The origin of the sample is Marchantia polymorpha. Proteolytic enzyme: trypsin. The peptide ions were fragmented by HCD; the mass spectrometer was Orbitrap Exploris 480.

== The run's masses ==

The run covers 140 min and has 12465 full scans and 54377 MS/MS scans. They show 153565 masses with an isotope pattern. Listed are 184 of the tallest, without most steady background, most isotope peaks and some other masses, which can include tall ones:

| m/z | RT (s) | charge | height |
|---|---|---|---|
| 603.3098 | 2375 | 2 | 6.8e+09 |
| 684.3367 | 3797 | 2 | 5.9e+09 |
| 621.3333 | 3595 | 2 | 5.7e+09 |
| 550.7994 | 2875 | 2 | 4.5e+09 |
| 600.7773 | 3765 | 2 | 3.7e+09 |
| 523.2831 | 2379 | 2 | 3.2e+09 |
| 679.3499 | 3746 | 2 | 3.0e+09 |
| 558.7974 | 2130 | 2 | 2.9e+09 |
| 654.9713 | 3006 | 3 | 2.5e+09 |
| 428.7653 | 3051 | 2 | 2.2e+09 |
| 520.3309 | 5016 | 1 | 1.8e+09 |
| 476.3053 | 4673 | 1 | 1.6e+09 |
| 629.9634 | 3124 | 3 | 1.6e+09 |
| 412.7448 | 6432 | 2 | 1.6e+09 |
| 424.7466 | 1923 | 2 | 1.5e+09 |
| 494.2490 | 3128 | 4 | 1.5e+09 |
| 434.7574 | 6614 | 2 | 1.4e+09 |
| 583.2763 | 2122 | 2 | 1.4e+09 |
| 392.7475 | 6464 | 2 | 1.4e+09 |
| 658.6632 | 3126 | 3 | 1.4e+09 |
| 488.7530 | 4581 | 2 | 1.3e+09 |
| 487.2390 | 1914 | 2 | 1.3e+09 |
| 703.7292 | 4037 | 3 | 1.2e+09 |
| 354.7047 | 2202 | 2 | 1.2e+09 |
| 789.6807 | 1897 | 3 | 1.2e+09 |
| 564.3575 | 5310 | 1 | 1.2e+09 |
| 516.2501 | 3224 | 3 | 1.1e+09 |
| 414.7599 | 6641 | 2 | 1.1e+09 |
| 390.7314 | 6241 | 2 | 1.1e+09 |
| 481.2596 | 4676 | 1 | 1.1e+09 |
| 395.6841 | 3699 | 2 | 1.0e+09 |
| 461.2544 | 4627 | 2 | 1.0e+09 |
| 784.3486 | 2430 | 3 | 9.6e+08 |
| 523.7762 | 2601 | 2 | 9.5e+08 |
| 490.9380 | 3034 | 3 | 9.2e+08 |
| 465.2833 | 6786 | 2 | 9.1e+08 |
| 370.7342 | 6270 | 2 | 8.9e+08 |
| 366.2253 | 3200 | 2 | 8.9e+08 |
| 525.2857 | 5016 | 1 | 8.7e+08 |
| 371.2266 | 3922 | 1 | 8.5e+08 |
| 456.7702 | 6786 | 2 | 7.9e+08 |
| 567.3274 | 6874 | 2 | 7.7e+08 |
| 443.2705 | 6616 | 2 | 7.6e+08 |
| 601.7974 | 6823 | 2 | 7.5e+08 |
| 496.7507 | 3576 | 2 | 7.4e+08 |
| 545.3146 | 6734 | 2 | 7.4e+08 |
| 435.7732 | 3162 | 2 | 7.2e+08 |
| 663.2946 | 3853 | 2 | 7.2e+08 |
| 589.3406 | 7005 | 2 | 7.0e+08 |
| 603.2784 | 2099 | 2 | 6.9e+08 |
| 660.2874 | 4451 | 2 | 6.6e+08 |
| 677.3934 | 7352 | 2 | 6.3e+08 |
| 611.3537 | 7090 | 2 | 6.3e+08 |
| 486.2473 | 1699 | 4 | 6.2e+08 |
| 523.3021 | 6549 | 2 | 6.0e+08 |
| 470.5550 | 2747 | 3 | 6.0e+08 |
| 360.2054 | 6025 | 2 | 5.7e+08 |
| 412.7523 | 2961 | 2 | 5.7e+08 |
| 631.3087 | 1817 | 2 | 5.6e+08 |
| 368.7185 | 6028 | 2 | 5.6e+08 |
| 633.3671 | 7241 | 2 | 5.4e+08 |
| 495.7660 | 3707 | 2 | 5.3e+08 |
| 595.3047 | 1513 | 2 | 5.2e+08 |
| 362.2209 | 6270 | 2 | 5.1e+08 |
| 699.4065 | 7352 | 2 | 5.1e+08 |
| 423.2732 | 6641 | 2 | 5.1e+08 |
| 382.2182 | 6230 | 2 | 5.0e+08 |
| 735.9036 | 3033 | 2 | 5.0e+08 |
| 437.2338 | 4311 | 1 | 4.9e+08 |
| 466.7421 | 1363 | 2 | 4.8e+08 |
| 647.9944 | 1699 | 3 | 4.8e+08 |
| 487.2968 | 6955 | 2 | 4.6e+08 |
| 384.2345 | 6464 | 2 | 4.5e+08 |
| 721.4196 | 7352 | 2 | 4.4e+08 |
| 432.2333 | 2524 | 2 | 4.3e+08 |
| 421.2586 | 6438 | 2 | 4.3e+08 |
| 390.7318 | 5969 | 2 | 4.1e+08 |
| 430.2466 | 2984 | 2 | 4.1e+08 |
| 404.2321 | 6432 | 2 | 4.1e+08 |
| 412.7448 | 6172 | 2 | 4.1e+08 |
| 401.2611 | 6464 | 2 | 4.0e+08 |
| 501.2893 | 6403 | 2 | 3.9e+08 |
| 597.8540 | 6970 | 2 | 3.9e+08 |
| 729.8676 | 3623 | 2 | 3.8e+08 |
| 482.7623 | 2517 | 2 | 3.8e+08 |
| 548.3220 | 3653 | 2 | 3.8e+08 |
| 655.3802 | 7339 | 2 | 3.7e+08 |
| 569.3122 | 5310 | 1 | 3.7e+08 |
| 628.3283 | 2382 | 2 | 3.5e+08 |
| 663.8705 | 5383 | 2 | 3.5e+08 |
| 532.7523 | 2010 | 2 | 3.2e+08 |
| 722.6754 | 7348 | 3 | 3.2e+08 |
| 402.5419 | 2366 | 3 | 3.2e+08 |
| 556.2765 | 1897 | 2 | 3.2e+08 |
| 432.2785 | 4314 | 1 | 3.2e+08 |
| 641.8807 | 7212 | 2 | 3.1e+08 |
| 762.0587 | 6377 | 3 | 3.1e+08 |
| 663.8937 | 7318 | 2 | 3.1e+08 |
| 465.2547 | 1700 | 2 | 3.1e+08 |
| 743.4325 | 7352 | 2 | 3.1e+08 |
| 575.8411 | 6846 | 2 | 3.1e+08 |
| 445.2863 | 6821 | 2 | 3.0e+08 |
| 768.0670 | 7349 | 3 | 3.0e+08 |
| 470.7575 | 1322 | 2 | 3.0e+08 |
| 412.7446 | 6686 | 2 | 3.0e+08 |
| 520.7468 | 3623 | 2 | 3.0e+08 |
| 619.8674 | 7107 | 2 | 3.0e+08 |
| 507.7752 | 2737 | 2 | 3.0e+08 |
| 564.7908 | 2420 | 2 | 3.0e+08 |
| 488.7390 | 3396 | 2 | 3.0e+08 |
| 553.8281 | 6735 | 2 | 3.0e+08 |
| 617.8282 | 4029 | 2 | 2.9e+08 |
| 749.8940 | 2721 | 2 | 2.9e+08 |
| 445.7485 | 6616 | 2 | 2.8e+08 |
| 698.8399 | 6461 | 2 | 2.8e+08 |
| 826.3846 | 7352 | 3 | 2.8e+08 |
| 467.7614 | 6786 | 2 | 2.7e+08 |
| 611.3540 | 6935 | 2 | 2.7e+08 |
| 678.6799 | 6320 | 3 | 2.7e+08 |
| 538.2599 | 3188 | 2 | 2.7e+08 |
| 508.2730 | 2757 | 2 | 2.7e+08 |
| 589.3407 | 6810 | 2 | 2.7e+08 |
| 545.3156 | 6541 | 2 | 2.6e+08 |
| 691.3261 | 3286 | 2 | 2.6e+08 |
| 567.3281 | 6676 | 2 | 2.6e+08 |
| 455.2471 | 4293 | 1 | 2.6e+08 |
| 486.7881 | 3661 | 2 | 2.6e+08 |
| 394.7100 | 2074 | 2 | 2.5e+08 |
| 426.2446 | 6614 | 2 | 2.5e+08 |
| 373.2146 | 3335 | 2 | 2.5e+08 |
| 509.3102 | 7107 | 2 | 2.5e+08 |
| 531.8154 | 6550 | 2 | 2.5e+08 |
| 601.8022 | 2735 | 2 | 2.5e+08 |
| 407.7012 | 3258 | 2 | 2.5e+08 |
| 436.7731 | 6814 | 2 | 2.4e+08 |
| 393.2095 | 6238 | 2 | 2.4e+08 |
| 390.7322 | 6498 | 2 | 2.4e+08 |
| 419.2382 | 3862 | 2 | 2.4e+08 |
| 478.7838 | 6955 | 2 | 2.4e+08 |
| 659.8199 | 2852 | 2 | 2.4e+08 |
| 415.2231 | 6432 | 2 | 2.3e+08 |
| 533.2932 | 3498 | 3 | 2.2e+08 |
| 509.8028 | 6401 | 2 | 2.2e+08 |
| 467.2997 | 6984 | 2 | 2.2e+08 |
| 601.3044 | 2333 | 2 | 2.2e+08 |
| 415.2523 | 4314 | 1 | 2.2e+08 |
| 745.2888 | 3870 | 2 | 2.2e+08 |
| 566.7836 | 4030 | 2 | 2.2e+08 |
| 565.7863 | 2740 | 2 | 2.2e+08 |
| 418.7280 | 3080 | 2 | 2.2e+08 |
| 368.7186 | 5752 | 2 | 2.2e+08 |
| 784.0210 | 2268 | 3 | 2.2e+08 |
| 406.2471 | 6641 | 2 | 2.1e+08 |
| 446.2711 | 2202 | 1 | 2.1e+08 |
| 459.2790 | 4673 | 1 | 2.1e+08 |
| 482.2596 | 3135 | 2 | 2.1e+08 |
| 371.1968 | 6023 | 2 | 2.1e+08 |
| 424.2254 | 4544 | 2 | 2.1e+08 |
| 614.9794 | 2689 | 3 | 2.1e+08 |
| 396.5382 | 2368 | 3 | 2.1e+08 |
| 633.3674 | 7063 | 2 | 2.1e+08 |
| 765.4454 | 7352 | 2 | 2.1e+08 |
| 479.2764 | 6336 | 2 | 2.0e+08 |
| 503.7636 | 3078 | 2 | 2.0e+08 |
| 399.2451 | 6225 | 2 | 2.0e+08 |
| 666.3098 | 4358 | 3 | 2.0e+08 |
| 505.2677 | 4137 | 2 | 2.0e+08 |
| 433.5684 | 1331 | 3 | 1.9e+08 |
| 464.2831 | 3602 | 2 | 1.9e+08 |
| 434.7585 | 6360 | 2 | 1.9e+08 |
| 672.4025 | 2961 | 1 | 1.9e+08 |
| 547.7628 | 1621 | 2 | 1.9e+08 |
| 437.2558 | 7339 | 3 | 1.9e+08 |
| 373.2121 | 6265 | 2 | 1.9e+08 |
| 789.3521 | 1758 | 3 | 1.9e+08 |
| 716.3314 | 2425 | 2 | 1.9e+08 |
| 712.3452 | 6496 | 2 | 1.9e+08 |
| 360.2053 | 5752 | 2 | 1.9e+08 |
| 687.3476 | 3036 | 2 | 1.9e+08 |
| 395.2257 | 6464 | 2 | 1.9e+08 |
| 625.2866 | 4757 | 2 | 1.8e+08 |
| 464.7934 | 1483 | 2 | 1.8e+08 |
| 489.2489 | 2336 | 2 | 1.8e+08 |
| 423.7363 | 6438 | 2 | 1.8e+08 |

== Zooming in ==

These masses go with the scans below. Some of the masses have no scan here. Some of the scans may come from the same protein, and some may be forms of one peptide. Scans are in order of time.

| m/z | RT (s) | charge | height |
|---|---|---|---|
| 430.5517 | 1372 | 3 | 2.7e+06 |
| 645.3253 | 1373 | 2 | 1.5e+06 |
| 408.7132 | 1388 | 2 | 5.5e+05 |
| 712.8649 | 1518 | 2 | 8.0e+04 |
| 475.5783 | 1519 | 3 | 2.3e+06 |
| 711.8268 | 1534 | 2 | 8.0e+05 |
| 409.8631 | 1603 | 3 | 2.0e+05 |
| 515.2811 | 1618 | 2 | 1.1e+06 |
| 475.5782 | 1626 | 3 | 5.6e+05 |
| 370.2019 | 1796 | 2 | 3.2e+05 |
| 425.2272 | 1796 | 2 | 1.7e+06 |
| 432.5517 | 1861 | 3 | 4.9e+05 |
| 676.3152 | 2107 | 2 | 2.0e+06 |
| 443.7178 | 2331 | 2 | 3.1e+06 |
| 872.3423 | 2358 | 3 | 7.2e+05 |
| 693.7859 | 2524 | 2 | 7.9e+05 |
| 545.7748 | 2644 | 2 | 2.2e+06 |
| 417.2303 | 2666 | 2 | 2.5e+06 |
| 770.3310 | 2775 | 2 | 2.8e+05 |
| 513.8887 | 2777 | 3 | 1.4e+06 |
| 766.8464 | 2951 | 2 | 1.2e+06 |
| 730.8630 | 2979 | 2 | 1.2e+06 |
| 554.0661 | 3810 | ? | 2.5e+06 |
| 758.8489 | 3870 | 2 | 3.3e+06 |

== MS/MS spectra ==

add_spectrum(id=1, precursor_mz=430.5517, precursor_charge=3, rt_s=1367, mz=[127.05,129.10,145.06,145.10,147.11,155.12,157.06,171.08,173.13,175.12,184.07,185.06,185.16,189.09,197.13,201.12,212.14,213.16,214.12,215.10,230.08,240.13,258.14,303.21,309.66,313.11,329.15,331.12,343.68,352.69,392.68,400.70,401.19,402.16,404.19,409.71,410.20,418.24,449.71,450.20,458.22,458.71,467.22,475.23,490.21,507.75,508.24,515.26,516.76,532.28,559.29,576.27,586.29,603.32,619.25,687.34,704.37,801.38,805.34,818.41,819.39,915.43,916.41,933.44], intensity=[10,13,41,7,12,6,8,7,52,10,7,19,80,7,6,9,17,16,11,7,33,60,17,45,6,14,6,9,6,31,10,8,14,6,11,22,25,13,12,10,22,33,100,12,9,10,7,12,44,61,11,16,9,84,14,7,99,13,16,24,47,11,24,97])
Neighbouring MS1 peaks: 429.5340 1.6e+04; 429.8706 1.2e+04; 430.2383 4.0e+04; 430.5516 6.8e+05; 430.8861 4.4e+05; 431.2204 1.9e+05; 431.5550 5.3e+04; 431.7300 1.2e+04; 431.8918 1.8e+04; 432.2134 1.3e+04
Call: AVASEGATNDAKR
Assignment confidence: 90%
Next best: AVSAEGATNDAKR - 10%
Protein: Pantothenate kinase 2 (Mp_3g24740, A0AAF6B4G1)
Ions assigned, assuming the first: y1 at 175.12; internal VAS-H2O at 240.13; internal VAS at 258.14; y2 at 303.21; internal TND-H2O at 313.11; internal TND at 331.12; y6-H2O++ at 343.68; y6++ at 352.69; internal ATND at 402.16; b5 at 458.22; b6 at 515.26; b7 at 586.29; y5 at 603.32; b8 at 687.34; y6 at 704.37; b9 at 801.38; b10 at 916.41

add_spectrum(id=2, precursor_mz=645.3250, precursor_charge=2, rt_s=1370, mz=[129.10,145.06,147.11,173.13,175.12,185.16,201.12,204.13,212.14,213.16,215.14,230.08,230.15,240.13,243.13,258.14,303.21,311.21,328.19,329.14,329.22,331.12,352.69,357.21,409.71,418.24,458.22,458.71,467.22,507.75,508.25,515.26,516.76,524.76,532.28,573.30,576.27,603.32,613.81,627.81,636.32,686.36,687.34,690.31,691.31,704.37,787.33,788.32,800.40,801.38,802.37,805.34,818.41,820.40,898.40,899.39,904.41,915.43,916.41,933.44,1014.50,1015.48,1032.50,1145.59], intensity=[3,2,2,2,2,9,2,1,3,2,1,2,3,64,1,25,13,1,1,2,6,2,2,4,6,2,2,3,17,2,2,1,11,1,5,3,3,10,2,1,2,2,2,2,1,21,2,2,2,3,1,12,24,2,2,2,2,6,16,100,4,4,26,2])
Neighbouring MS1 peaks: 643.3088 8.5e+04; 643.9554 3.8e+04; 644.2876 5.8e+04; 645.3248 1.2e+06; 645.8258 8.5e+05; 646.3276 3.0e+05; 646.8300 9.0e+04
Same neutral mass as scan 1, in a different charge state and at about the same time. Shared peaks include scan 1's b8, b9, b10, y1, y2, y5, y6 and y6++.
Call: AVASEGATNDAKR
Assignment confidence: 98%
Next best: n/a
Protein: Pantothenate kinase 2 (Mp_3g24740, A0AAF6B4G1)
Ions assigned: y1 at 175.12; y2 at 303.21; y6++ at 352.69; b5 at 458.22; b6 at 515.26; y10++ at 524.76; y5 at 603.32; p-H2O++ at 636.32; y6-H2O at 686.36; b8 at 687.34; y6 at 704.37; b9 at 801.38; b10-H2O at 898.40; b10-NH3 at 899.39; b10 at 916.41

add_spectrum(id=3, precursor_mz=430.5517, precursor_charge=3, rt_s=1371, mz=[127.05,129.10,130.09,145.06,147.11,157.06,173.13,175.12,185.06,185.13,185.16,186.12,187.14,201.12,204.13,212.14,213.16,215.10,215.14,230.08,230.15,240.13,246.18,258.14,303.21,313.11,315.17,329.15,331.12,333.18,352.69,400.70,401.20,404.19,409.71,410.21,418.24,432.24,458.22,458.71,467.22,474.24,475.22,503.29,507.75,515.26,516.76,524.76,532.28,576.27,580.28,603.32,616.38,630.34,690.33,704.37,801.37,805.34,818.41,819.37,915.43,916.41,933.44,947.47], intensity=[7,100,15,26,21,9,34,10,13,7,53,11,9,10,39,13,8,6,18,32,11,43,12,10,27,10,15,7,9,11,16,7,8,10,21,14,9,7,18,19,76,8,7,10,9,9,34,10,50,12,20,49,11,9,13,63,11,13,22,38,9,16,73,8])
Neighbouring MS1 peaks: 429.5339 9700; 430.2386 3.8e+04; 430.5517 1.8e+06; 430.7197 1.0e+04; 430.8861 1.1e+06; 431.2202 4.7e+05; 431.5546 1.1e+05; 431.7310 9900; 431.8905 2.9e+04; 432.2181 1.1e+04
Same precursor as scan 1 and at about the same time. Shared peaks include that scan's b9, y1, y2, y5, y6 and y6++.
Call: AVASEGATNDAKR
Assignment confidence: 95%
Next best: n/a
Protein: Pantothenate kinase 2 (Mp_3g24740, A0AAF6B4G1)
Ions assigned: y1 at 175.12; y2 at 303.21; y6++ at 352.69; y5 at 603.32; y6 at 704.37; b9 at 801.37

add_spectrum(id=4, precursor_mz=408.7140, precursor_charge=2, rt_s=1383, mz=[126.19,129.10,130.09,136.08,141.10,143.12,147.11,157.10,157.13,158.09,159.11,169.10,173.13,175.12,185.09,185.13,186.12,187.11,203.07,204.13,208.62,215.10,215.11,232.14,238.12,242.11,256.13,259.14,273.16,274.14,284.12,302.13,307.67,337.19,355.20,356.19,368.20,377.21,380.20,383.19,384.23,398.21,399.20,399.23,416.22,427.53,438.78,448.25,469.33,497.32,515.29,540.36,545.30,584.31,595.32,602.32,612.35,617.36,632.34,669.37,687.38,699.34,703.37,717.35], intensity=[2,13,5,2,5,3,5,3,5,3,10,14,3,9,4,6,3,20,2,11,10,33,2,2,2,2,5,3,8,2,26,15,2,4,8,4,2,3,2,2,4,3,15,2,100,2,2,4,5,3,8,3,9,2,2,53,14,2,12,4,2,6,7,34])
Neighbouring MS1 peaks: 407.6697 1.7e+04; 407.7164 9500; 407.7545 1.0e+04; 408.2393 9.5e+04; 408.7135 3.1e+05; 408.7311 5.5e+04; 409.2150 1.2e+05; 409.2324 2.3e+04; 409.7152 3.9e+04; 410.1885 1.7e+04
Call: VDSVPSGR
Assignment confidence: 99%
Next best: n/a
Protein: Protein transport protein sec16 (AXG93_2490s1400, A0A176W5R0)
Ions assigned: internal PS-CO at 157.10; y1-NH3 at 158.09; y1 at 175.12; internal PS at 185.09; a2 at 187.11; internal DS at 203.07; y4++ at 208.62; b2 at 215.10; y2-NH3 at 215.11; y2 at 232.14; internal PSG at 242.11; a3 at 274.14; b3-H2O at 284.12; b3 at 302.13; b4-H2O at 383.19; y4-H2O at 398.21; y4-NH3 at 399.20; y4 at 416.22; y5 at 515.29; y6-H2O at 584.31; y6 at 602.32; y7-H2O at 699.34; y7 at 717.35

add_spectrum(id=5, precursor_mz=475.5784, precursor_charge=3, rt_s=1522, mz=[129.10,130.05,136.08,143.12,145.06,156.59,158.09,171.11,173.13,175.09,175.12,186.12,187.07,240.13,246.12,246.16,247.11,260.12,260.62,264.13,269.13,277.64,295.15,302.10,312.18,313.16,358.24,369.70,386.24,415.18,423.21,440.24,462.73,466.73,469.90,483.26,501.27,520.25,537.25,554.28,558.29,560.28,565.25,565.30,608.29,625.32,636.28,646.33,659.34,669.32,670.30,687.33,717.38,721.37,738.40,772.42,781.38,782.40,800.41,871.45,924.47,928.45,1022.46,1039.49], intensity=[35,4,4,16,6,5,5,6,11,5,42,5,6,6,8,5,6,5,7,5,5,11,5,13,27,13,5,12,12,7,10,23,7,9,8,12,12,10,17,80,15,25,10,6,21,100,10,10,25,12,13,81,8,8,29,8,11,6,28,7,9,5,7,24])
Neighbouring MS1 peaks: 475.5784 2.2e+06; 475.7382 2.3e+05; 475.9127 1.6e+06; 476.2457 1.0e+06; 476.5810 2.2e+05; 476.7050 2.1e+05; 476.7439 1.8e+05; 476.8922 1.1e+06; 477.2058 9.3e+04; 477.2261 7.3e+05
Call: KGSLN[Deamidated]GELANQHR
Assignment confidence: 99%
Next best: n/a
Protein: Calcium-transporting ATPase (AXG93_4492s1310, A0A176W5D5)
Ions assigned: internal GS at 145.06; y2++ at 156.59; y1-NH3 at 158.09; y1 at 175.12; b2 at 186.12; internal GE at 187.07; y4-NH3++ at 269.13; y4++ at 277.64; y2-NH3 at 295.15; internal N[Deamidated]GE at 302.10; y2 at 312.18; y5++ at 313.16; a4 at 358.24; y6++ at 369.70; b4 at 386.24; internal LN[Deamidated]GE at 415.18; y3-NH3 at 423.21; y3 at 440.24; y8++ at 462.73; p-NH3+++ at 469.90; b5-H2O at 483.26; b5 at 501.27; y9++ at 520.25; y4-NH3 at 537.25; y4 at 554.28; b6 at 558.29; y5-NH3 at 608.29; y5 at 625.32; b7-H2O at 669.32; b7-NH3 at 670.30; b7 at 687.33; y6-NH3 at 721.37; y6 at 738.40; a8 at 772.42; b8-H2O at 782.40; b8 at 800.41; b9 at 871.45; y8 at 924.47; y9-NH3 at 1022.46; y9 at 1039.49

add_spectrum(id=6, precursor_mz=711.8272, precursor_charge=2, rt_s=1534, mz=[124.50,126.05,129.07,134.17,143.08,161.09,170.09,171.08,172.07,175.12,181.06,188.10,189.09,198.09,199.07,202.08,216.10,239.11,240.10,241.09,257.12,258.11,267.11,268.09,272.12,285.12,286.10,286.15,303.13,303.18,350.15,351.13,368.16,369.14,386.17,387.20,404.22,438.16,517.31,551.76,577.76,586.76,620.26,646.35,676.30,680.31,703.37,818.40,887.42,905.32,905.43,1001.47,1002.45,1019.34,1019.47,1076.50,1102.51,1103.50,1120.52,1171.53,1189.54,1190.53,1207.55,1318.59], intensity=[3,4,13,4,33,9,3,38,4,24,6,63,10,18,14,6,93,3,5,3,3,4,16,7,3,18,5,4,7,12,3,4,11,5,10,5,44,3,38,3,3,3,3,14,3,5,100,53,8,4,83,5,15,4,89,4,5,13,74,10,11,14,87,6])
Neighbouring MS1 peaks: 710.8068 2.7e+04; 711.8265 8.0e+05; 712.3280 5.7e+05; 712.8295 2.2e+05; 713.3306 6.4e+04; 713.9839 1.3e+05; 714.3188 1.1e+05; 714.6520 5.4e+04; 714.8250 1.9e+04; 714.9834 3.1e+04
Call: NTSTNSDGEITQR
Assignment confidence: 99%
Next best: n/a
Protein: RING-type E3 ubiquitin transferase (AXG93_2294s1180, A0A176WGY8)
Ions assigned: internal TS-CO at 161.09; internal TS-H2O at 171.08; y1 at 175.12; a2 at 188.10; internal TS at 189.09; b2-H2O at 198.09; b2-NH3 at 199.07; internal NS at 202.08; b2 at 216.10; b3-H2O at 285.12; b3-NH3 at 286.10; y2-NH3 at 286.15; b3 at 303.13; y2 at 303.18; b4-H2O at 386.17; y3-NH3 at 387.20; y3 at 404.22; y4 at 517.31; y10-H2O++ at 551.76; y5 at 646.35; y6 at 703.37; y7 at 818.40; y8-H2O at 887.42; y8 at 905.43; y9-H2O at 1001.47; y9-NH3 at 1002.45; y9 at 1019.47; y10-H2O at 1102.51; y10-NH3 at 1103.50; y10 at 1120.52; y11-H2O at 1189.54; y11-NH3 at 1190.53; y11 at 1207.55

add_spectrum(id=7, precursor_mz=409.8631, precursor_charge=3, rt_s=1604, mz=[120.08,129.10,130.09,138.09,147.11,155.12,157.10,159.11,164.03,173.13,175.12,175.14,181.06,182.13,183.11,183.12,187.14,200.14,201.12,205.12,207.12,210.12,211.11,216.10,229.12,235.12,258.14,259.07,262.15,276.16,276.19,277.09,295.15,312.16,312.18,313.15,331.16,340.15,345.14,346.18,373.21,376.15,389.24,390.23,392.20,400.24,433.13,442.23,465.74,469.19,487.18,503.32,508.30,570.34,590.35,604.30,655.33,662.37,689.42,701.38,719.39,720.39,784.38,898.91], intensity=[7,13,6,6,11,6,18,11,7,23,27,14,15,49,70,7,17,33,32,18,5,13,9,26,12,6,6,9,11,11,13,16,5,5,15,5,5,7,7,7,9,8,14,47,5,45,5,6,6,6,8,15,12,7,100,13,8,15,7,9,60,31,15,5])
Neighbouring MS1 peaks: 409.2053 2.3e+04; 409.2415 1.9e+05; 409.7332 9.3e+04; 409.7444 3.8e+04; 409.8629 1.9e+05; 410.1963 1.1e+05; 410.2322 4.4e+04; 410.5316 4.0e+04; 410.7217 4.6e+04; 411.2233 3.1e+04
Call: SQEVEM[Oxidation]VPHR
Assignment confidence: 90%
Next best: n/a
Protein: non-specific serine/threonine protein kinase (Mp_7g09160, A0AAF6BXN8)
Ions assigned: y1 at 175.12; y3++ at 205.12; b2 at 216.10; y2-NH3 at 295.15; y2 at 312.18; b3 at 345.14; y3-NH3 at 392.20; y7++ at 442.23; y4 at 508.30; y5 at 655.33; y6 at 784.38

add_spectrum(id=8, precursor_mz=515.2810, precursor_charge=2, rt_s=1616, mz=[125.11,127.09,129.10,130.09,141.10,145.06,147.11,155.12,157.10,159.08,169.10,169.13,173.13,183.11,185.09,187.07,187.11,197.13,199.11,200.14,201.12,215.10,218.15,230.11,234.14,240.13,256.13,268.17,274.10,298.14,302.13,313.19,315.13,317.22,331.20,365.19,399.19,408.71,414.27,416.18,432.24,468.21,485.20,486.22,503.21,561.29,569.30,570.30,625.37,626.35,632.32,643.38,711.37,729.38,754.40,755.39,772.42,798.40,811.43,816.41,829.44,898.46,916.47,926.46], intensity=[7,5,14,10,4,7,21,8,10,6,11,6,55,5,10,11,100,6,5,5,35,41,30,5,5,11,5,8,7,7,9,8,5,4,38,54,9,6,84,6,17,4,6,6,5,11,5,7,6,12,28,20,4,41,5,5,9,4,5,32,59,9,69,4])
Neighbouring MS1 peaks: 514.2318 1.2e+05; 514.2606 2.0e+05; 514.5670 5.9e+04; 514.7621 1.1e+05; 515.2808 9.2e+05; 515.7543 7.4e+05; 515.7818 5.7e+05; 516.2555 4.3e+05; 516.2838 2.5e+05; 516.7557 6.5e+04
Call: LSGEQTPVAK
Assignment confidence: 99%
Next best: n/a
Protein: 1-phosphatidylinositol 4-kinase (AXG93_461s1110, A0A176VDU4)
Ions assigned: y1-H2O at 129.10; y1-NH3 at 130.09; internal SG at 145.06; y1 at 147.11; internal GE-CO at 159.08; internal PV-CO at 169.13; a2 at 173.13; b2-H2O at 183.11; internal GE at 187.07; internal PV at 197.13; internal TP at 199.11; y2-H2O at 200.14; b2 at 201.12; y2 at 218.15; internal QT at 230.11; b3-H2O at 240.13; internal PVA at 268.17; internal SGE at 274.10; y6-H2O++ at 313.19; internal GEQ at 315.13; y3 at 317.22; y4 at 414.27; internal GEQT at 416.18; y6-H2O at 625.37; y6-NH3 at 626.35; y6 at 643.38; y7-H2O at 754.40; y7-NH3 at 755.39; y7 at 772.42; y8-H2O at 811.43; y8 at 829.44; y9-H2O at 898.46; y9 at 916.47
Likely co-fragmented peptide: DVSPAETPSK, charge 2, m/z 515.75; its peaks: b2 at 215.10; y2 at 234.14; b3 at 302.13; y3 at 331.20; b4 at 399.19; y4 at 432.24; y5 at 561.29; y6 at 632.32; y7 at 729.38; y8 at 816.41

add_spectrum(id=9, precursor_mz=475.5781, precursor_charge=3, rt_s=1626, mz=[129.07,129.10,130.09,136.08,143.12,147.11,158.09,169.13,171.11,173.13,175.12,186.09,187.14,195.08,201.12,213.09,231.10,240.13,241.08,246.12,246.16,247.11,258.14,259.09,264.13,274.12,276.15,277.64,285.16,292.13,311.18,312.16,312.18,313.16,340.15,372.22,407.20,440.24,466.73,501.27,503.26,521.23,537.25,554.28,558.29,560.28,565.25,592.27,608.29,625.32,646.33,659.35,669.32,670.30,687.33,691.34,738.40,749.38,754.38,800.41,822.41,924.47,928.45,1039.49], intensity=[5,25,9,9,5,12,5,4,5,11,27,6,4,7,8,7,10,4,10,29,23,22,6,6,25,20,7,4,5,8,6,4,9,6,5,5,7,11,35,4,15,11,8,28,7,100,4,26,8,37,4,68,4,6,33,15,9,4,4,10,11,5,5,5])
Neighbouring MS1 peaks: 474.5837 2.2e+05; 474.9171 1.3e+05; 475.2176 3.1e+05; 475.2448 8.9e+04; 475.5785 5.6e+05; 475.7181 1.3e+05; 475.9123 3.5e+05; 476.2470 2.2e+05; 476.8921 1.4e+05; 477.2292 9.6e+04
Same precursor as scan 5, but 2 min later. Shared peaks include that scan's y3, y4, y4++, y5, y5++, y6, y8 and y9.
Call: KGSLN[Deamidated]GELANQHR
Assignment confidence: 98%
Next best: n/a
Protein: Calcium-transporting ATPase (AXG93_4492s1310, A0A176W5D5)
Ions assigned: y1-NH3 at 158.09; y1 at 175.12; internal GSL-H2O at 240.13; internal GSL at 258.14; y4++ at 277.64; y2 at 312.18; y5++ at 313.16; y3 at 440.24; b5 at 501.27; y4-NH3 at 537.25; y4 at 554.28; b6 at 558.29; y5-NH3 at 608.29; y5 at 625.32; b7-H2O at 669.32; b7-NH3 at 670.30; b7 at 687.33; y6 at 738.40; b8 at 800.41; y8 at 924.47; y9 at 1039.49

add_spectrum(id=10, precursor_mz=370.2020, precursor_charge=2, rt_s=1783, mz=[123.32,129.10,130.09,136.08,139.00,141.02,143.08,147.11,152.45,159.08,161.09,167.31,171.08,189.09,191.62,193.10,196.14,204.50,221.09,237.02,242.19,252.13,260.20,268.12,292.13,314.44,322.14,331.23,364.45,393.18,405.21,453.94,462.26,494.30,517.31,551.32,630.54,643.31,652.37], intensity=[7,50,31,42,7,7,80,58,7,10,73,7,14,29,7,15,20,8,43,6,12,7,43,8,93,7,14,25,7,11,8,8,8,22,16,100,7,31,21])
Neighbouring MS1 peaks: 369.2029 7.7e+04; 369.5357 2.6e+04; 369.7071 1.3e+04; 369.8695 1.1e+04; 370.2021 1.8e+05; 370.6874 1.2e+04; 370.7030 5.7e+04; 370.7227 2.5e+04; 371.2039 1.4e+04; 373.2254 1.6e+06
Call: STGYALK
Assignment confidence: 99%
Next best: n/a
Protein: Water stress and hypersensitive response domain-containing protein (AXG93_4689s1100, A0A176WL85)
Ions assigned: y1-H2O at 129.10; y1-NH3 at 130.09; immonium Y at 136.08; y1 at 147.11; internal TG at 159.08; a2 at 161.09; b2-H2O at 171.08; b2 at 189.09; internal GY-CO at 193.10; internal GY at 221.09; y2-H2O at 242.19; y2 at 260.20; internal GYA at 292.13; internal TGY at 322.14; y3 at 331.23; internal TGYA at 393.18; internal GYAL at 405.21; y4 at 494.30; y5 at 551.32; y6 at 652.37

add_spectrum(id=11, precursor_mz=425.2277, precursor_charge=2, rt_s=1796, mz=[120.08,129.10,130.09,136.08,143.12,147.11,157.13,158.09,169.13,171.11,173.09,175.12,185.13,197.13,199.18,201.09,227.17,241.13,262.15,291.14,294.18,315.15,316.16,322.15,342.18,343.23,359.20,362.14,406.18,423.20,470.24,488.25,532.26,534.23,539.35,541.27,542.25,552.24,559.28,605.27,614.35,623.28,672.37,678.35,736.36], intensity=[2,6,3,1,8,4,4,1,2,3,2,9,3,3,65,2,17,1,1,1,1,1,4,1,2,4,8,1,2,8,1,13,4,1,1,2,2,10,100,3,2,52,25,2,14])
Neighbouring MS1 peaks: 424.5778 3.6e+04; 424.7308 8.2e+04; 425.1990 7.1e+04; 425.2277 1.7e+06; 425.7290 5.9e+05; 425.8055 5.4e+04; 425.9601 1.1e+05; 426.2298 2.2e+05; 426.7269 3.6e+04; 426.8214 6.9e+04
Call: LLAETM[Oxidation]R
Assignment confidence: 99%
Next best: n/a
Protein: S1 motif domain-containing protein (AXG93_3384s1210, A0A176WEU9)
Ions assigned: internal LA-CO at 157.13; y1-NH3 at 158.09; internal AE-CO at 173.09; y1 at 175.12; internal LA at 185.13; a2 at 199.18; internal AE at 201.09; b2 at 227.17; y2 at 322.15; y3-CH4SO at 359.20; y3-NH3 at 406.18; y3 at 423.20; y4-CH4SO at 488.25; y4-H2O at 534.23; y4 at 552.24; y5-CH4SO at 559.28; y5-H2O at 605.27; y5 at 623.28; y6-CH4SO at 672.37; y6 at 736.36

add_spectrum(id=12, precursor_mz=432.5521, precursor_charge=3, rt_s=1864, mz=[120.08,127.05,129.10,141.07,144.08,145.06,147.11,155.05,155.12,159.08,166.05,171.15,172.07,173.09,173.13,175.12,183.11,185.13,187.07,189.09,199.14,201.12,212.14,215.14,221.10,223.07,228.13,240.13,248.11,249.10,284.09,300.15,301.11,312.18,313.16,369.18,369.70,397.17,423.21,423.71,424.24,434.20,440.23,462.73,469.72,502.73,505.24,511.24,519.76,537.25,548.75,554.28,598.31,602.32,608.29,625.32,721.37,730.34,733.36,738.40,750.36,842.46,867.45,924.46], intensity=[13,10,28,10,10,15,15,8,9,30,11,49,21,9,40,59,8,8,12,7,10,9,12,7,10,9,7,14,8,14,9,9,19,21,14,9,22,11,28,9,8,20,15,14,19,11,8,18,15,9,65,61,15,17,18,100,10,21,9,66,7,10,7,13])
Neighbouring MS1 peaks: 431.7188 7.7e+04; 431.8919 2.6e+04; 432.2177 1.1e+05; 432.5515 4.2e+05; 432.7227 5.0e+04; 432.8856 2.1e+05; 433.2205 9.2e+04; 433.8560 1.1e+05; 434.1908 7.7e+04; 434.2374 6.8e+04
Compared with scan 9, the neutral mass is about 129.08 Da lighter. Recurring here: that scan's y1, y2, y3, y4, y5, y5++, y6 and y8.
Call: GSLNGELANQHR
Assignment confidence: 99%
Next best: n/a
Protein: Calcium-transporting ATPase (AXG93_4492s1310, A0A176W5D5)
Ions assigned: b2-H2O at 127.05; internal NG-CO at 144.08; b2 at 145.06; internal GE-CO at 159.08; internal NG at 172.07; internal SL-CO at 173.13; y1 at 175.12; internal SL-H2O at 183.11; internal LA at 185.13; internal GE at 187.07; internal SL at 201.12; internal LN at 228.13; b3-H2O at 240.13; internal GEL at 300.15; internal NGE at 301.11; y2 at 312.18; y5++ at 313.16; y6++ at 369.70; y3 at 440.23; y8++ at 462.73; y9-NH3++ at 511.24; y9++ at 519.76; y4-NH3 at 537.25; y4 at 554.28; y5-NH3 at 608.29; y5 at 625.32; y6-NH3 at 721.37; y6 at 738.40; y7 at 867.45; y8 at 924.46

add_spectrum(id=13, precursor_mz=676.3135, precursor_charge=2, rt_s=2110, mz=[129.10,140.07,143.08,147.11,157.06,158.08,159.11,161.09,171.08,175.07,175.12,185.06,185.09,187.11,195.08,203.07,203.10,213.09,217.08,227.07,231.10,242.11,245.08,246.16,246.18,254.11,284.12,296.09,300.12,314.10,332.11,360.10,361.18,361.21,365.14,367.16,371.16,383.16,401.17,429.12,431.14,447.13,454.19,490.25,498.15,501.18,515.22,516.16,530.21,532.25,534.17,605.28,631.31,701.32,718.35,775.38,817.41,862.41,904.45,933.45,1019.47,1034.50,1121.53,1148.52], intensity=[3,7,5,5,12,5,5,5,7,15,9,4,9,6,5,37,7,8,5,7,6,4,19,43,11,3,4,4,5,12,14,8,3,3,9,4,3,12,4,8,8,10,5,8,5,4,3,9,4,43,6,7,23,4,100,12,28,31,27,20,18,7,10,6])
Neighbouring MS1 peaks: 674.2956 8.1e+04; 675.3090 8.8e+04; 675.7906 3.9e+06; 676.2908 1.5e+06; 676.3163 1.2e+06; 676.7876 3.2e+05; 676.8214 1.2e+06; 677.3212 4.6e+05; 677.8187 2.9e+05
Call: ETSTASVADEDVK
Assignment confidence: 99%
Next best: n/a
Protein: Protein transport protein sec16 (AXG93_2490s1400, A0A176W5R0)
Ions assigned: y1-H2O at 129.10; y1 at 147.11; a2 at 203.10; b2-H2O at 213.09; b2 at 231.10; y2 at 246.18; b3-H2O at 300.12; y3 at 361.21; b4-H2O at 401.17; y4 at 490.25; y5 at 605.28; y7 at 775.38; y8 at 862.41; y9 at 933.45; y10 at 1034.50; y11 at 1121.53
Likely co-fragmented peptide: SDEDSVSVGNDAR, charge 2, m/z 675.79; its peaks: y1 at 175.12; b2 at 203.07; y2 at 246.16; b3 at 332.11; y3 at 361.18; b4 at 447.13; y5 at 532.25; b5 at 534.17; y6 at 631.31; y7 at 718.35; y8 at 817.41; y9 at 904.45; y10 at 1019.47; y11 at 1148.52

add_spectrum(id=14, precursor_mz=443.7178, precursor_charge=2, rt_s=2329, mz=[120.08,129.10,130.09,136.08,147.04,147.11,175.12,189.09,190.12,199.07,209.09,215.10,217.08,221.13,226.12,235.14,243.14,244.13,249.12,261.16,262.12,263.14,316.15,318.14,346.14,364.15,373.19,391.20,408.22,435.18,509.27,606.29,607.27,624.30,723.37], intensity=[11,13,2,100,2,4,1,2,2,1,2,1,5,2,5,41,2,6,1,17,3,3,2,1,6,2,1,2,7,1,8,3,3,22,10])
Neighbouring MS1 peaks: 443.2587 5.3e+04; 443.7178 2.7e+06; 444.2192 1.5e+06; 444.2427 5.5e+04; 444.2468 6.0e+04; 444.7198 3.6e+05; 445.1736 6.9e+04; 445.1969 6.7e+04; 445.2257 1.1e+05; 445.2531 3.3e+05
Call: YVDTFNK
Assignment confidence: 98%
Next best: n/a
Protein: Protein transport protein sec16 (AXG93_2490s1400, A0A176W5R0)
Ions assigned: immonium F at 120.08; y1-H2O at 129.10; y1-NH3 at 130.09; immonium Y at 136.08; y1 at 147.11; internal DT-CO at 189.09; internal DT-H2O at 199.07; internal VD at 215.10; internal DT at 217.08; internal TF-CO at 221.13; a2 at 235.14; y2-H2O at 243.14; y2-NH3 at 244.13; internal TF at 249.12; y2 at 261.16; internal FN at 262.12; b2 at 263.14; internal VDT at 316.15; internal DTF-H2O at 346.14; internal DTF at 364.15; y3-NH3 at 391.20; y3 at 408.22; y4 at 509.27; y5-H2O at 606.29; y5-NH3 at 607.27; y5 at 624.30; y6 at 723.37

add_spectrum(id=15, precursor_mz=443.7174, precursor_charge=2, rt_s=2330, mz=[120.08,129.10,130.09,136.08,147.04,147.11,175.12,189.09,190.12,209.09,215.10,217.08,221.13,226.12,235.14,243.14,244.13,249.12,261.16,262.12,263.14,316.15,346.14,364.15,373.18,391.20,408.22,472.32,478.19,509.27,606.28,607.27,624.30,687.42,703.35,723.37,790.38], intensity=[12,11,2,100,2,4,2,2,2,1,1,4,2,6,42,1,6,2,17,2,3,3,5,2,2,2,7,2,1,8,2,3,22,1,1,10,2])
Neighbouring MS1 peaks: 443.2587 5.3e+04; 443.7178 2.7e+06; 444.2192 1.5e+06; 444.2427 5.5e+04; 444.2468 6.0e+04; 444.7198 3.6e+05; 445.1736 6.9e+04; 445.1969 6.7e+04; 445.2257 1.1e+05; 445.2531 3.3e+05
Same precursor as scan 14 and at about the same time. Recurring here: that scan's b2, y1, y2, y3, y4, y5 and y6.
Call: YVDTFNK
Assignment confidence: 99%
Next best: n/a
Protein: Protein transport protein sec16 (AXG93_2490s1400, A0A176W5R0)
Ions assigned: immonium F at 120.08; y1-H2O at 129.10; y1-NH3 at 130.09; immonium Y at 136.08; y1 at 147.11; internal DT-CO at 189.09; internal VD at 215.10; internal DT at 217.08; internal TF-CO at 221.13; a2 at 235.14; y2-H2O at 243.14; y2-NH3 at 244.13; internal TF at 249.12; y2 at 261.16; internal FN at 262.12; b2 at 263.14; internal VDT at 316.15; internal DTF-H2O at 346.14; internal DTF at 364.15; y3-NH3 at 391.20; y3 at 408.22; internal DTFN at 478.19; y4 at 509.27; y5-H2O at 606.28; y5-NH3 at 607.27; y5 at 624.30; y6 at 723.37

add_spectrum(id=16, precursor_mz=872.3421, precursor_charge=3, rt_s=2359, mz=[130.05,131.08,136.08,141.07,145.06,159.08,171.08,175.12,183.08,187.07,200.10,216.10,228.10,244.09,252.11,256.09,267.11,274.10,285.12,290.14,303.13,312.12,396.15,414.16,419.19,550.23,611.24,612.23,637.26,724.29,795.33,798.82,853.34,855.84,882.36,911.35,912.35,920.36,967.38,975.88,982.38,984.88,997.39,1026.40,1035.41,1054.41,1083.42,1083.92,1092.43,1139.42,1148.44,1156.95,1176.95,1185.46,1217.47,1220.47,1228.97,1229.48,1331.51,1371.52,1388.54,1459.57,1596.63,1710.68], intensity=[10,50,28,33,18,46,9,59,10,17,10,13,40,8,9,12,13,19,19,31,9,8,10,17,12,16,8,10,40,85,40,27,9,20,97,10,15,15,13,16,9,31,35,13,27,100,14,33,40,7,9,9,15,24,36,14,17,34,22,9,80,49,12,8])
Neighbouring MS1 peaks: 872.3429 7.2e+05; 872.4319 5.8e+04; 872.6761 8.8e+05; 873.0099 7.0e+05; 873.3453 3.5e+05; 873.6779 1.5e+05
Call: GTSGENTEENHAGNYGDSASSMEDR
Assignment confidence: 99%
Next best: n/a
Protein: Protein transport protein sec16 (AXG93_2490s1400, A0A176W5R0)
Ions assigned: a2 at 131.08; immonium Y at 136.08; b2-H2O at 141.07; internal SG at 145.06; b2 at 159.08; y1 at 175.12; internal GE at 187.07; internal NT at 216.10; b3-H2O at 228.10; internal EN at 244.09; internal NH at 252.11; internal SGE-H2O at 256.09; internal SGE at 274.10; b4-H2O at 285.12; y2 at 290.14; b4 at 303.13; b5-H2O at 414.16; y3 at 419.19; y4 at 550.23; y5 at 637.26; y6 at 724.29; y7 at 795.33; y15++ at 798.82; y24+++ at 853.34; y16++ at 855.84; y8 at 882.36; y17-H2O++ at 911.35; y17++ at 920.36; y18-H2O++ at 975.88; y18++ at 984.88; y9 at 997.39; y19-H2O++ at 1026.40; y19++ at 1035.41; y10 at 1054.41; y20-H2O++ at 1083.42; y20-NH3++ at 1083.92; y20++ at 1092.43; b11-NH3 at 1139.42; y21-NH3++ at 1148.44; y21++ at 1156.95; y22-NH3++ at 1176.95; y22++ at 1185.46; y11 at 1217.47; y23-NH3++ at 1220.47; y23++ at 1228.97; y23++ isotope at 1229.48; y12 at 1331.51; y13-NH3 at 1371.52; y13 at 1388.54; y14 at 1459.57; y15 at 1596.63; y16 at 1710.68

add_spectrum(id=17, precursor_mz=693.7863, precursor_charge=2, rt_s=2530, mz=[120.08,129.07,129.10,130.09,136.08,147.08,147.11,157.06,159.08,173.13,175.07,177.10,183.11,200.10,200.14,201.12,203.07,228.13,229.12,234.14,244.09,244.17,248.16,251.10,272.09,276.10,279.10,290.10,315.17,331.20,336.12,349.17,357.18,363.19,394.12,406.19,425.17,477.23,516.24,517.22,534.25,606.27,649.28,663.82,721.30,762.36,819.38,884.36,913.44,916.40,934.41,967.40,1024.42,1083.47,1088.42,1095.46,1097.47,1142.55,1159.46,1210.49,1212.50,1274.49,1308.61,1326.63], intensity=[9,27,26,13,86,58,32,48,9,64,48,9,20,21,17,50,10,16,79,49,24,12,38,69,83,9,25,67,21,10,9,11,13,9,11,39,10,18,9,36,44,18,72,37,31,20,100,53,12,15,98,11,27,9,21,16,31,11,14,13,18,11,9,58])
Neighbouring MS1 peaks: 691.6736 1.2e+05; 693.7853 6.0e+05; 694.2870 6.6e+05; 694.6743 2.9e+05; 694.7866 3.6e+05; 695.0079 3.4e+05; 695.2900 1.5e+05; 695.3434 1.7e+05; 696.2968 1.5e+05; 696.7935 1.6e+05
Call: SSDYDGLDQGDSK
Assignment confidence: 99%
Next best: n/a
Protein: 1-phosphatidylinositol 4-kinase (AXG93_461s1110, A0A176VDU4)
Ions assigned: y1-H2O at 129.10; y1-NH3 at 130.09; immonium Y at 136.08; a2 at 147.08; y1 at 147.11; b2-H2O at 157.06; b2 at 175.07; internal LD-CO at 201.12; internal SD at 203.07; internal LD at 229.12; y2 at 234.14; internal DQ at 244.09; internal DY-CO at 251.10; b3-H2O at 272.09; internal DY at 279.10; b3 at 290.10; internal YDG at 336.12; y3 at 349.17; internal LDQ at 357.18; internal DYD at 394.12; y4 at 406.19; y5-H2O at 516.24; y5-NH3 at 517.22; y5 at 534.25; y6 at 649.28; y7 at 762.36; y8 at 819.38; y9-H2O at 916.40; y9 at 934.41; y10 at 1097.47; y11 at 1212.50

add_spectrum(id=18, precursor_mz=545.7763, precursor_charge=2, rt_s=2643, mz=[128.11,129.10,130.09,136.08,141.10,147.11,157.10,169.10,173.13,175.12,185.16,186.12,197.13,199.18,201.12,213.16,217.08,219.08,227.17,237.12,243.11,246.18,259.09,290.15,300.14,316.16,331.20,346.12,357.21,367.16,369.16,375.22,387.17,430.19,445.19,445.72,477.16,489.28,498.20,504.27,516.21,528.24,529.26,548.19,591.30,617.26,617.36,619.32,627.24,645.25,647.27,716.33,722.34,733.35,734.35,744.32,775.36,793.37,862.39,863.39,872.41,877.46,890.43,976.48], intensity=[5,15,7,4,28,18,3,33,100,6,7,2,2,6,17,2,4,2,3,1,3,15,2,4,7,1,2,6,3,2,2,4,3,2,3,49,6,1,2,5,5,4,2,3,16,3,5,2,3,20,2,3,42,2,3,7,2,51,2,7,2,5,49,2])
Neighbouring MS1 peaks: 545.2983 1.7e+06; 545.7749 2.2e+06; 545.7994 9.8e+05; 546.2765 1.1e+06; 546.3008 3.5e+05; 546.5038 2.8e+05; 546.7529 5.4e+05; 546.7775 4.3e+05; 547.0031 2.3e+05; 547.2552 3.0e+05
Call: TVPAMSEEVK
Assignment confidence: 99%
Next best: n/a
Protein: S1 motif domain-containing protein (AXG93_3384s1210, A0A176WEU9)
Ions assigned: y1-H2O at 129.10; y1-NH3 at 130.09; internal PA-CO at 141.10; y1 at 147.11; internal PA at 169.10; a2 at 173.13; internal VP at 197.13; b2 at 201.12; internal SE at 217.08; internal MS at 219.08; y2 at 246.18; internal EE at 259.09; internal PAM at 300.14; internal SEE at 346.12; y3-H2O at 357.21; y3 at 375.22; internal PAMS at 387.17; internal SEEV at 445.19; y8++ at 445.72; internal MSEE at 477.16; y4 at 504.27; internal PAMSE at 516.21; y5 at 591.30; internal PAMSEE at 645.25; b7 at 716.33; y6 at 722.34; y7-H2O at 775.36; y7 at 793.37; y8-H2O at 872.41; y8 at 890.43

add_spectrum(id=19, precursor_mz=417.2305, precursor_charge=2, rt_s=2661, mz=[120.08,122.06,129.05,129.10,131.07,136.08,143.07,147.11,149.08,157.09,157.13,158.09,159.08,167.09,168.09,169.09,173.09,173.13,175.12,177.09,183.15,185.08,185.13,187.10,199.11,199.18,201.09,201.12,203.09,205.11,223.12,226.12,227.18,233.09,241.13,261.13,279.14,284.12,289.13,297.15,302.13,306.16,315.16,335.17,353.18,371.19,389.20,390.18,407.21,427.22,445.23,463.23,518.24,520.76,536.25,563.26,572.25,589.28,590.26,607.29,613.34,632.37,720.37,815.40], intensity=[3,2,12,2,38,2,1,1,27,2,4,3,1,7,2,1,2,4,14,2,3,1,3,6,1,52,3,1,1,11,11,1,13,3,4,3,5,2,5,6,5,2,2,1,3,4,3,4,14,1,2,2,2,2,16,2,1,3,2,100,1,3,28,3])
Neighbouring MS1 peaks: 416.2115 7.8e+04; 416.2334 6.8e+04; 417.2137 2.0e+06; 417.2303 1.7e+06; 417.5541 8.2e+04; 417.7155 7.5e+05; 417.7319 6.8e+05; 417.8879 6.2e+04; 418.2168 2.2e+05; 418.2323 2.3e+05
Against scan 11, the neutral mass is about 15.99 Da lighter. Shared peaks include that scan's b2 and y1. Shifted by that mass: scan 11's y2 to 306.16, y3 to 407.21, y4 to 536.25, y5 to 607.29, y6 to 720.37.
Call: LLAETMR
Assignment confidence: 99%
Next best: n/a
Protein: S1 motif domain-containing protein (AXG93_3384s1210, A0A176WEU9)
Ions assigned: internal LA-CO at 157.13; y1-NH3 at 158.09; internal AE-CO at 173.09; y1 at 175.12; internal LA at 185.13; a2 at 199.18; internal AE at 201.09; b2 at 227.18; internal TM at 233.09; internal AET-H2O at 284.12; y2-NH3 at 289.13; internal AET at 302.13; y2 at 306.16; y3-NH3 at 390.18; y3 at 407.21; y4-H2O at 518.24; y4 at 536.25; y5-H2O at 589.28; y5-NH3 at 590.26; y5 at 607.29; y6 at 720.37

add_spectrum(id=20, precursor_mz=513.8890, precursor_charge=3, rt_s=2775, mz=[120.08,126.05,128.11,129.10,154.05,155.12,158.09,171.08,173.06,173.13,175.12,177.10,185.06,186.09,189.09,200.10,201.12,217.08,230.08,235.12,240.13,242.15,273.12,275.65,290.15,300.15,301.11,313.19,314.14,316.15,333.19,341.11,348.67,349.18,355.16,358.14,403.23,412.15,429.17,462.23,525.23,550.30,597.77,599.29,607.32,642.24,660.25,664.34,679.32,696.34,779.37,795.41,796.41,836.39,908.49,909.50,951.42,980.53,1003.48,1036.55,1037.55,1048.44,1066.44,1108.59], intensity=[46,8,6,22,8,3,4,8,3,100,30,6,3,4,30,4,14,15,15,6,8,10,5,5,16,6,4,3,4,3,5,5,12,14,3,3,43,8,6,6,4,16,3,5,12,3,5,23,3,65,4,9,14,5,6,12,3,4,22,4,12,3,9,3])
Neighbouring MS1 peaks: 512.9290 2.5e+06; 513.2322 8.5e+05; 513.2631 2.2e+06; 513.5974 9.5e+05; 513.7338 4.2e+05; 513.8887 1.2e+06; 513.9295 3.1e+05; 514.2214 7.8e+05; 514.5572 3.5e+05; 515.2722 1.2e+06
Call: SEEKDDGDGGFLDR
Assignment confidence: 99%
Next best: n/a
Protein: Water stress and hypersensitive response domain-containing protein (AXG93_4689s1100, A0A176WL85)
Ions assigned: immonium F at 120.08; y1-NH3 at 158.09; y1 at 175.12; a2 at 189.09; b2 at 217.08; internal GDG at 230.08; y2-NH3 at 273.12; y4++ at 275.65; y2 at 290.15; y3 at 403.23; y4 at 550.30; y11++ at 597.77; y5 at 607.32; y6 at 664.34; y7 at 779.37; y8 at 836.39; y9 at 951.42; y10-H2O at 1048.44; y10 at 1066.44
Likely co-fragmented peptide: TVDNAGALVPHEASR, charge 3, m/z 512.93; its peaks: b2 at 201.12; b3 at 316.15; y3 at 333.19; y4 at 462.23; y5 at 599.29; y6 at 696.34; y7 at 795.41; y8 at 908.49; y10 at 1036.55

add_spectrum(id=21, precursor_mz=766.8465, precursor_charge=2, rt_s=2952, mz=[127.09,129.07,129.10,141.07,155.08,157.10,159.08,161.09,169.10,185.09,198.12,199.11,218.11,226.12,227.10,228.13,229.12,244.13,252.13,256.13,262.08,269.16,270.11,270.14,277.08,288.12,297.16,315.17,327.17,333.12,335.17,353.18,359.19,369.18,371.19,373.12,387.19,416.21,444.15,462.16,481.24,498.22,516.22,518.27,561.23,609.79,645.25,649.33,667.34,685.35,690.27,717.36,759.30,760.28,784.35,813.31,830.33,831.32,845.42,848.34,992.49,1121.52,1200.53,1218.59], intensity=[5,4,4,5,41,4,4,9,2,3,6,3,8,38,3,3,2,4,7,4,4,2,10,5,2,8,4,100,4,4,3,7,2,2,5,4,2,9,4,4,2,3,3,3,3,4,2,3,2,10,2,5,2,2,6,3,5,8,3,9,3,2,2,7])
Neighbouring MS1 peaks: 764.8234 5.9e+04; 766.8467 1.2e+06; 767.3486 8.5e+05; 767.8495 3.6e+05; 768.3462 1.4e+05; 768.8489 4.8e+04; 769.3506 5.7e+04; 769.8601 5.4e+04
Call: GTEVEM[Oxidation]NAPATTPGAA
Assignment confidence: 99%
Next best: n/a
Protein: Calcium-transporting ATPase (AXG93_4492s1310, A0A176W5D5)
Ions assigned: internal PG-CO at 127.09; internal GA at 129.07; b2-H2O at 141.07; internal PG at 155.08; b2 at 159.08; y2 at 161.09; internal AP at 169.10; internal TP at 199.11; y3 at 218.11; internal PGA at 226.12; internal EV at 229.12; internal PAT-H2O at 252.13; internal TPG at 256.13; internal M[Oxidation]N at 262.08; b3-H2O at 270.11; internal PAT at 270.14; internal EM[Oxidation] at 277.08; b3 at 288.12; y4-H2O at 297.16; y4 at 315.17; internal TPGA at 327.17; internal M[Oxidation]NA at 333.12; a4 at 359.19; b4-H2O at 369.18; internal PATT at 371.19; b4 at 387.19; y5 at 416.21; internal EM[Oxidation]NA at 462.16; b5-H2O at 498.22; b5 at 516.22; b6-H2O at 645.25; y8-H2O at 667.34; y8 at 685.35; b7-H2O at 759.30; b7-NH3 at 760.28; b8-CH4SO at 784.35; b8-H2O at 830.33; b8-NH3 at 831.32; b8 at 848.34

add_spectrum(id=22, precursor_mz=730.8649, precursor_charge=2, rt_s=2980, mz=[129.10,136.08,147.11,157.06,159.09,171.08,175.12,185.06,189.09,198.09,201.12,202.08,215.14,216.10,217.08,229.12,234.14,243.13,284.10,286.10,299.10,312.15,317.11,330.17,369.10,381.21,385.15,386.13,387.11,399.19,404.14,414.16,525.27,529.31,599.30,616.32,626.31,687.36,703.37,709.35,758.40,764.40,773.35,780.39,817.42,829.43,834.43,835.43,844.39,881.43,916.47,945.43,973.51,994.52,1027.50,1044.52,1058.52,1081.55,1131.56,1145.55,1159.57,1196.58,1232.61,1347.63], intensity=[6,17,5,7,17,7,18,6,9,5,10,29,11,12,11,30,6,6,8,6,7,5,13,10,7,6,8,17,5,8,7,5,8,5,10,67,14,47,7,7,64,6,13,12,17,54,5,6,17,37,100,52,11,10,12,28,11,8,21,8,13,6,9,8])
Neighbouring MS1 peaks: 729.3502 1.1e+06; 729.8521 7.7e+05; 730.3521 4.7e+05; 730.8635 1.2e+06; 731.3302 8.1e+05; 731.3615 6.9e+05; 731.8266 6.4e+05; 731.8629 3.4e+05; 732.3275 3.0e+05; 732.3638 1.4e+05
Call: IDTSQSAAAPNMVR
Assignment confidence: 90%
Next best: n/a
Protein: Protein transport protein sec16 (AXG93_2490s1400, A0A176W5R0)
Ions assigned: internal TS-H2O at 171.08; y1 at 175.12; internal TS at 189.09; internal SQ-H2O at 198.09; a2 at 201.12; internal SQ at 216.10; internal DT at 217.08; b2 at 229.12; b3-H2O at 312.15; b3 at 330.17; b4-H2O at 399.19; y5-NH3 at 599.30; y5 at 616.32; y6 at 687.36; y7 at 758.40; y8 at 829.43; y9 at 916.47; y10-NH3 at 1027.50; y10 at 1044.52; y11 at 1131.56; y12 at 1232.61; y13 at 1347.63

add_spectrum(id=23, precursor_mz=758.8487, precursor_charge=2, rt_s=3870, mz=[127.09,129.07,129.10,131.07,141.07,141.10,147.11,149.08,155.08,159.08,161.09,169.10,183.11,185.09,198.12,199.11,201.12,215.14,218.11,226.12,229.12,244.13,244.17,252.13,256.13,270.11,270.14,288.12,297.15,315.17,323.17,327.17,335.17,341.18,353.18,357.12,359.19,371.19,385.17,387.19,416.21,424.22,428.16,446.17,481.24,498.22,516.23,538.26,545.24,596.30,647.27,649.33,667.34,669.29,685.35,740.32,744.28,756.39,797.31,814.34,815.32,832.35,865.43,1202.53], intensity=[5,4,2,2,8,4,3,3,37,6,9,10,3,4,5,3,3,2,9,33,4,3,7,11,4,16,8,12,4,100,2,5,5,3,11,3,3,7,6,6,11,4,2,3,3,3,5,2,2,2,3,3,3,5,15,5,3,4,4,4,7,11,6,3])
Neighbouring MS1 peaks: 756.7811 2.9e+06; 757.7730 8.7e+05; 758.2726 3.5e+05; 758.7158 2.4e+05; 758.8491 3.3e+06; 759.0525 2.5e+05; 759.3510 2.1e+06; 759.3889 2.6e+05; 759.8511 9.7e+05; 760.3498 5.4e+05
Relative to scan 21, this peptide measures about 16.00 Da lighter. The peaks in common include that scan's b3, b4, b5, y2, y3, y4, y5 and y8. Shifted by that mass: that scan's b8 to 832.35.
Call: GTEVEMNAPATTPGAA
Assignment confidence: 99%
Next best: n/a
Protein: Calcium-transporting ATPase (AXG93_4492s1310, A0A176W5D5)
Ions assigned: internal PG-CO at 127.09; internal GA at 129.07; b2-H2O at 141.07; internal AP-CO at 141.10; internal PG at 155.08; b2 at 159.08; y2 at 161.09; internal AP at 169.10; internal TP at 199.11; internal EV-CO at 201.12; y3 at 218.11; internal PGA at 226.12; internal EV at 229.12; internal PAT-H2O at 252.13; internal TPG at 256.13; b3-H2O at 270.11; internal PAT at 270.14; b3 at 288.12; y4-H2O at 297.15; y4 at 315.17; internal TPGA at 327.17; internal APAT at 341.18; a4 at 359.19; internal PATT at 371.19; b4 at 387.19; y5 at 416.21; internal EMNA at 446.17; b5-H2O at 498.22; b5 at 516.23; b6 at 647.27; y8-H2O at 667.34; y8 at 685.35; b7-NH3 at 744.28; y9 at 756.39; b8-H2O at 814.34; b8-NH3 at 815.32; b8 at 832.35; b12 at 1202.53

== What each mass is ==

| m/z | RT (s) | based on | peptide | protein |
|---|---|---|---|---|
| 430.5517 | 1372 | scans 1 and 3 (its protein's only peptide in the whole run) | AVASEGATNDAKR | Pantothenate kinase 2 (A0AAF6B4G1) (rests on one peptide) |
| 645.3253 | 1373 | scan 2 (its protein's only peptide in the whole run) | AVASEGATNDAKR | Pantothenate kinase 2 (A0AAF6B4G1) (rests on one peptide) |
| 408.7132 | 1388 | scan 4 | VDSVPSGR | Protein transport protein sec16 (A0A176W5R0) |
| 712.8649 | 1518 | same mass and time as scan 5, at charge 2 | KGSLN[Deamidated]GELANQHR | Calcium-transporting ATPase (A0A176W5D5) |
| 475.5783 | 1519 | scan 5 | KGSLN[Deamidated]GELANQHR | Calcium-transporting ATPase (A0A176W5D5) |
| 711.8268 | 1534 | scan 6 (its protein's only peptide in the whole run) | NTSTNSDGEITQR | RING-type E3 ubiquitin transferase (A0A176WGY8) (rests on one peptide) |
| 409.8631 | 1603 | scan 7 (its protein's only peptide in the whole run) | SQEVEM[Oxidation]VPHR | non-specific serine/threonine protein kinase (A0AAF6BXN8) (rests on one peptide) |
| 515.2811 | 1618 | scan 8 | LSGEQTPVAK | 1-phosphatidylinositol 4-kinase (A0A176VDU4) |
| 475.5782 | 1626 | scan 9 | KGSLN[Deamidated]GELANQHR | Calcium-transporting ATPase (A0A176W5D5) |
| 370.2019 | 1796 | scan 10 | STGYALK | Water stress and hypersensitive response domain-containing protein (A0A176WL85) |
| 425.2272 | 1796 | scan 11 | LLAETM[Oxidation]R | S1 motif domain-containing protein (A0A176WEU9) |
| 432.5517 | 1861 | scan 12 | GSLNGELANQHR | Calcium-transporting ATPase (A0A176W5D5) |
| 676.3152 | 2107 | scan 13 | ETSTASVADEDVK | Protein transport protein sec16 (A0A176W5R0) |
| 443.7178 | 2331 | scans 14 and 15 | YVDTFNK | Protein transport protein sec16 (A0A176W5R0) |
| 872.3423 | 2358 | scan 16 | GTSGENTEENHAGNYGDSASSMEDR | Protein transport protein sec16 (A0A176W5R0) |
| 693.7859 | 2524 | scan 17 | SSDYDGLDQGDSK | 1-phosphatidylinositol 4-kinase (A0A176VDU4) |
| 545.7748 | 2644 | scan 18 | TVPAMSEEVK | S1 motif domain-containing protein (A0A176WEU9) |
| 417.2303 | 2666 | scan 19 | LLAETMR | S1 motif domain-containing protein (A0A176WEU9) |
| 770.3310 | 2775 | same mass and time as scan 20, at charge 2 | SEEKDDGDGGFLDR | Water stress and hypersensitive response domain-containing protein (A0A176WL85) |
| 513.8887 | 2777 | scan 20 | SEEKDDGDGGFLDR | Water stress and hypersensitive response domain-containing protein (A0A176WL85) |
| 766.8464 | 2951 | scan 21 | GTEVEM[Oxidation]NAPATTPGAA | Calcium-transporting ATPase (A0A176W5D5) |
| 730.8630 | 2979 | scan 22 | IDTSQSAAAPNMVR | Protein transport protein sec16 (A0A176W5R0) |
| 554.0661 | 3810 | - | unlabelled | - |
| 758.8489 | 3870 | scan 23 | GTEVEMNAPATTPGAA | Calcium-transporting ATPase (A0A176W5D5) |

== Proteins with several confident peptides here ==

- Scans 4, 13, 14, 15, 16 and 22: 5 peptides of Protein transport protein sec16 (AXG93_2490s1400, A0A176W5R0). These scans cover residues 218-230, 1288-1295, 1469-1475 and 1525-1563 of its 1733 residues.
- Scans 5, 9, 12, 21 and 23: 3 peptides of Calcium-transporting ATPase (AXG93_4492s1310, A0A176W5D5). These scans cover residues 1091-1119 of its 1124 residues.
- Scans 8 and 17: 2 peptides of 1-phosphatidylinositol 4-kinase (AXG93_461s1110, A0A176VDU4). These scans cover residues 221-233 and 269-278 of its 2075 residues.
- Scans 10 and 20: 2 peptides of Water stress and hypersensitive response domain-containing protein (AXG93_4689s1100, A0A176WL85). These scans cover residues 14-27 and 271-277 of its 340 residues.
- Scans 11, 18 and 19: 2 peptides of S1 motif domain-containing protein (AXG93_3384s1210, A0A176WEU9). These scans cover residues 176-185 and 297-303 of its 340 residues.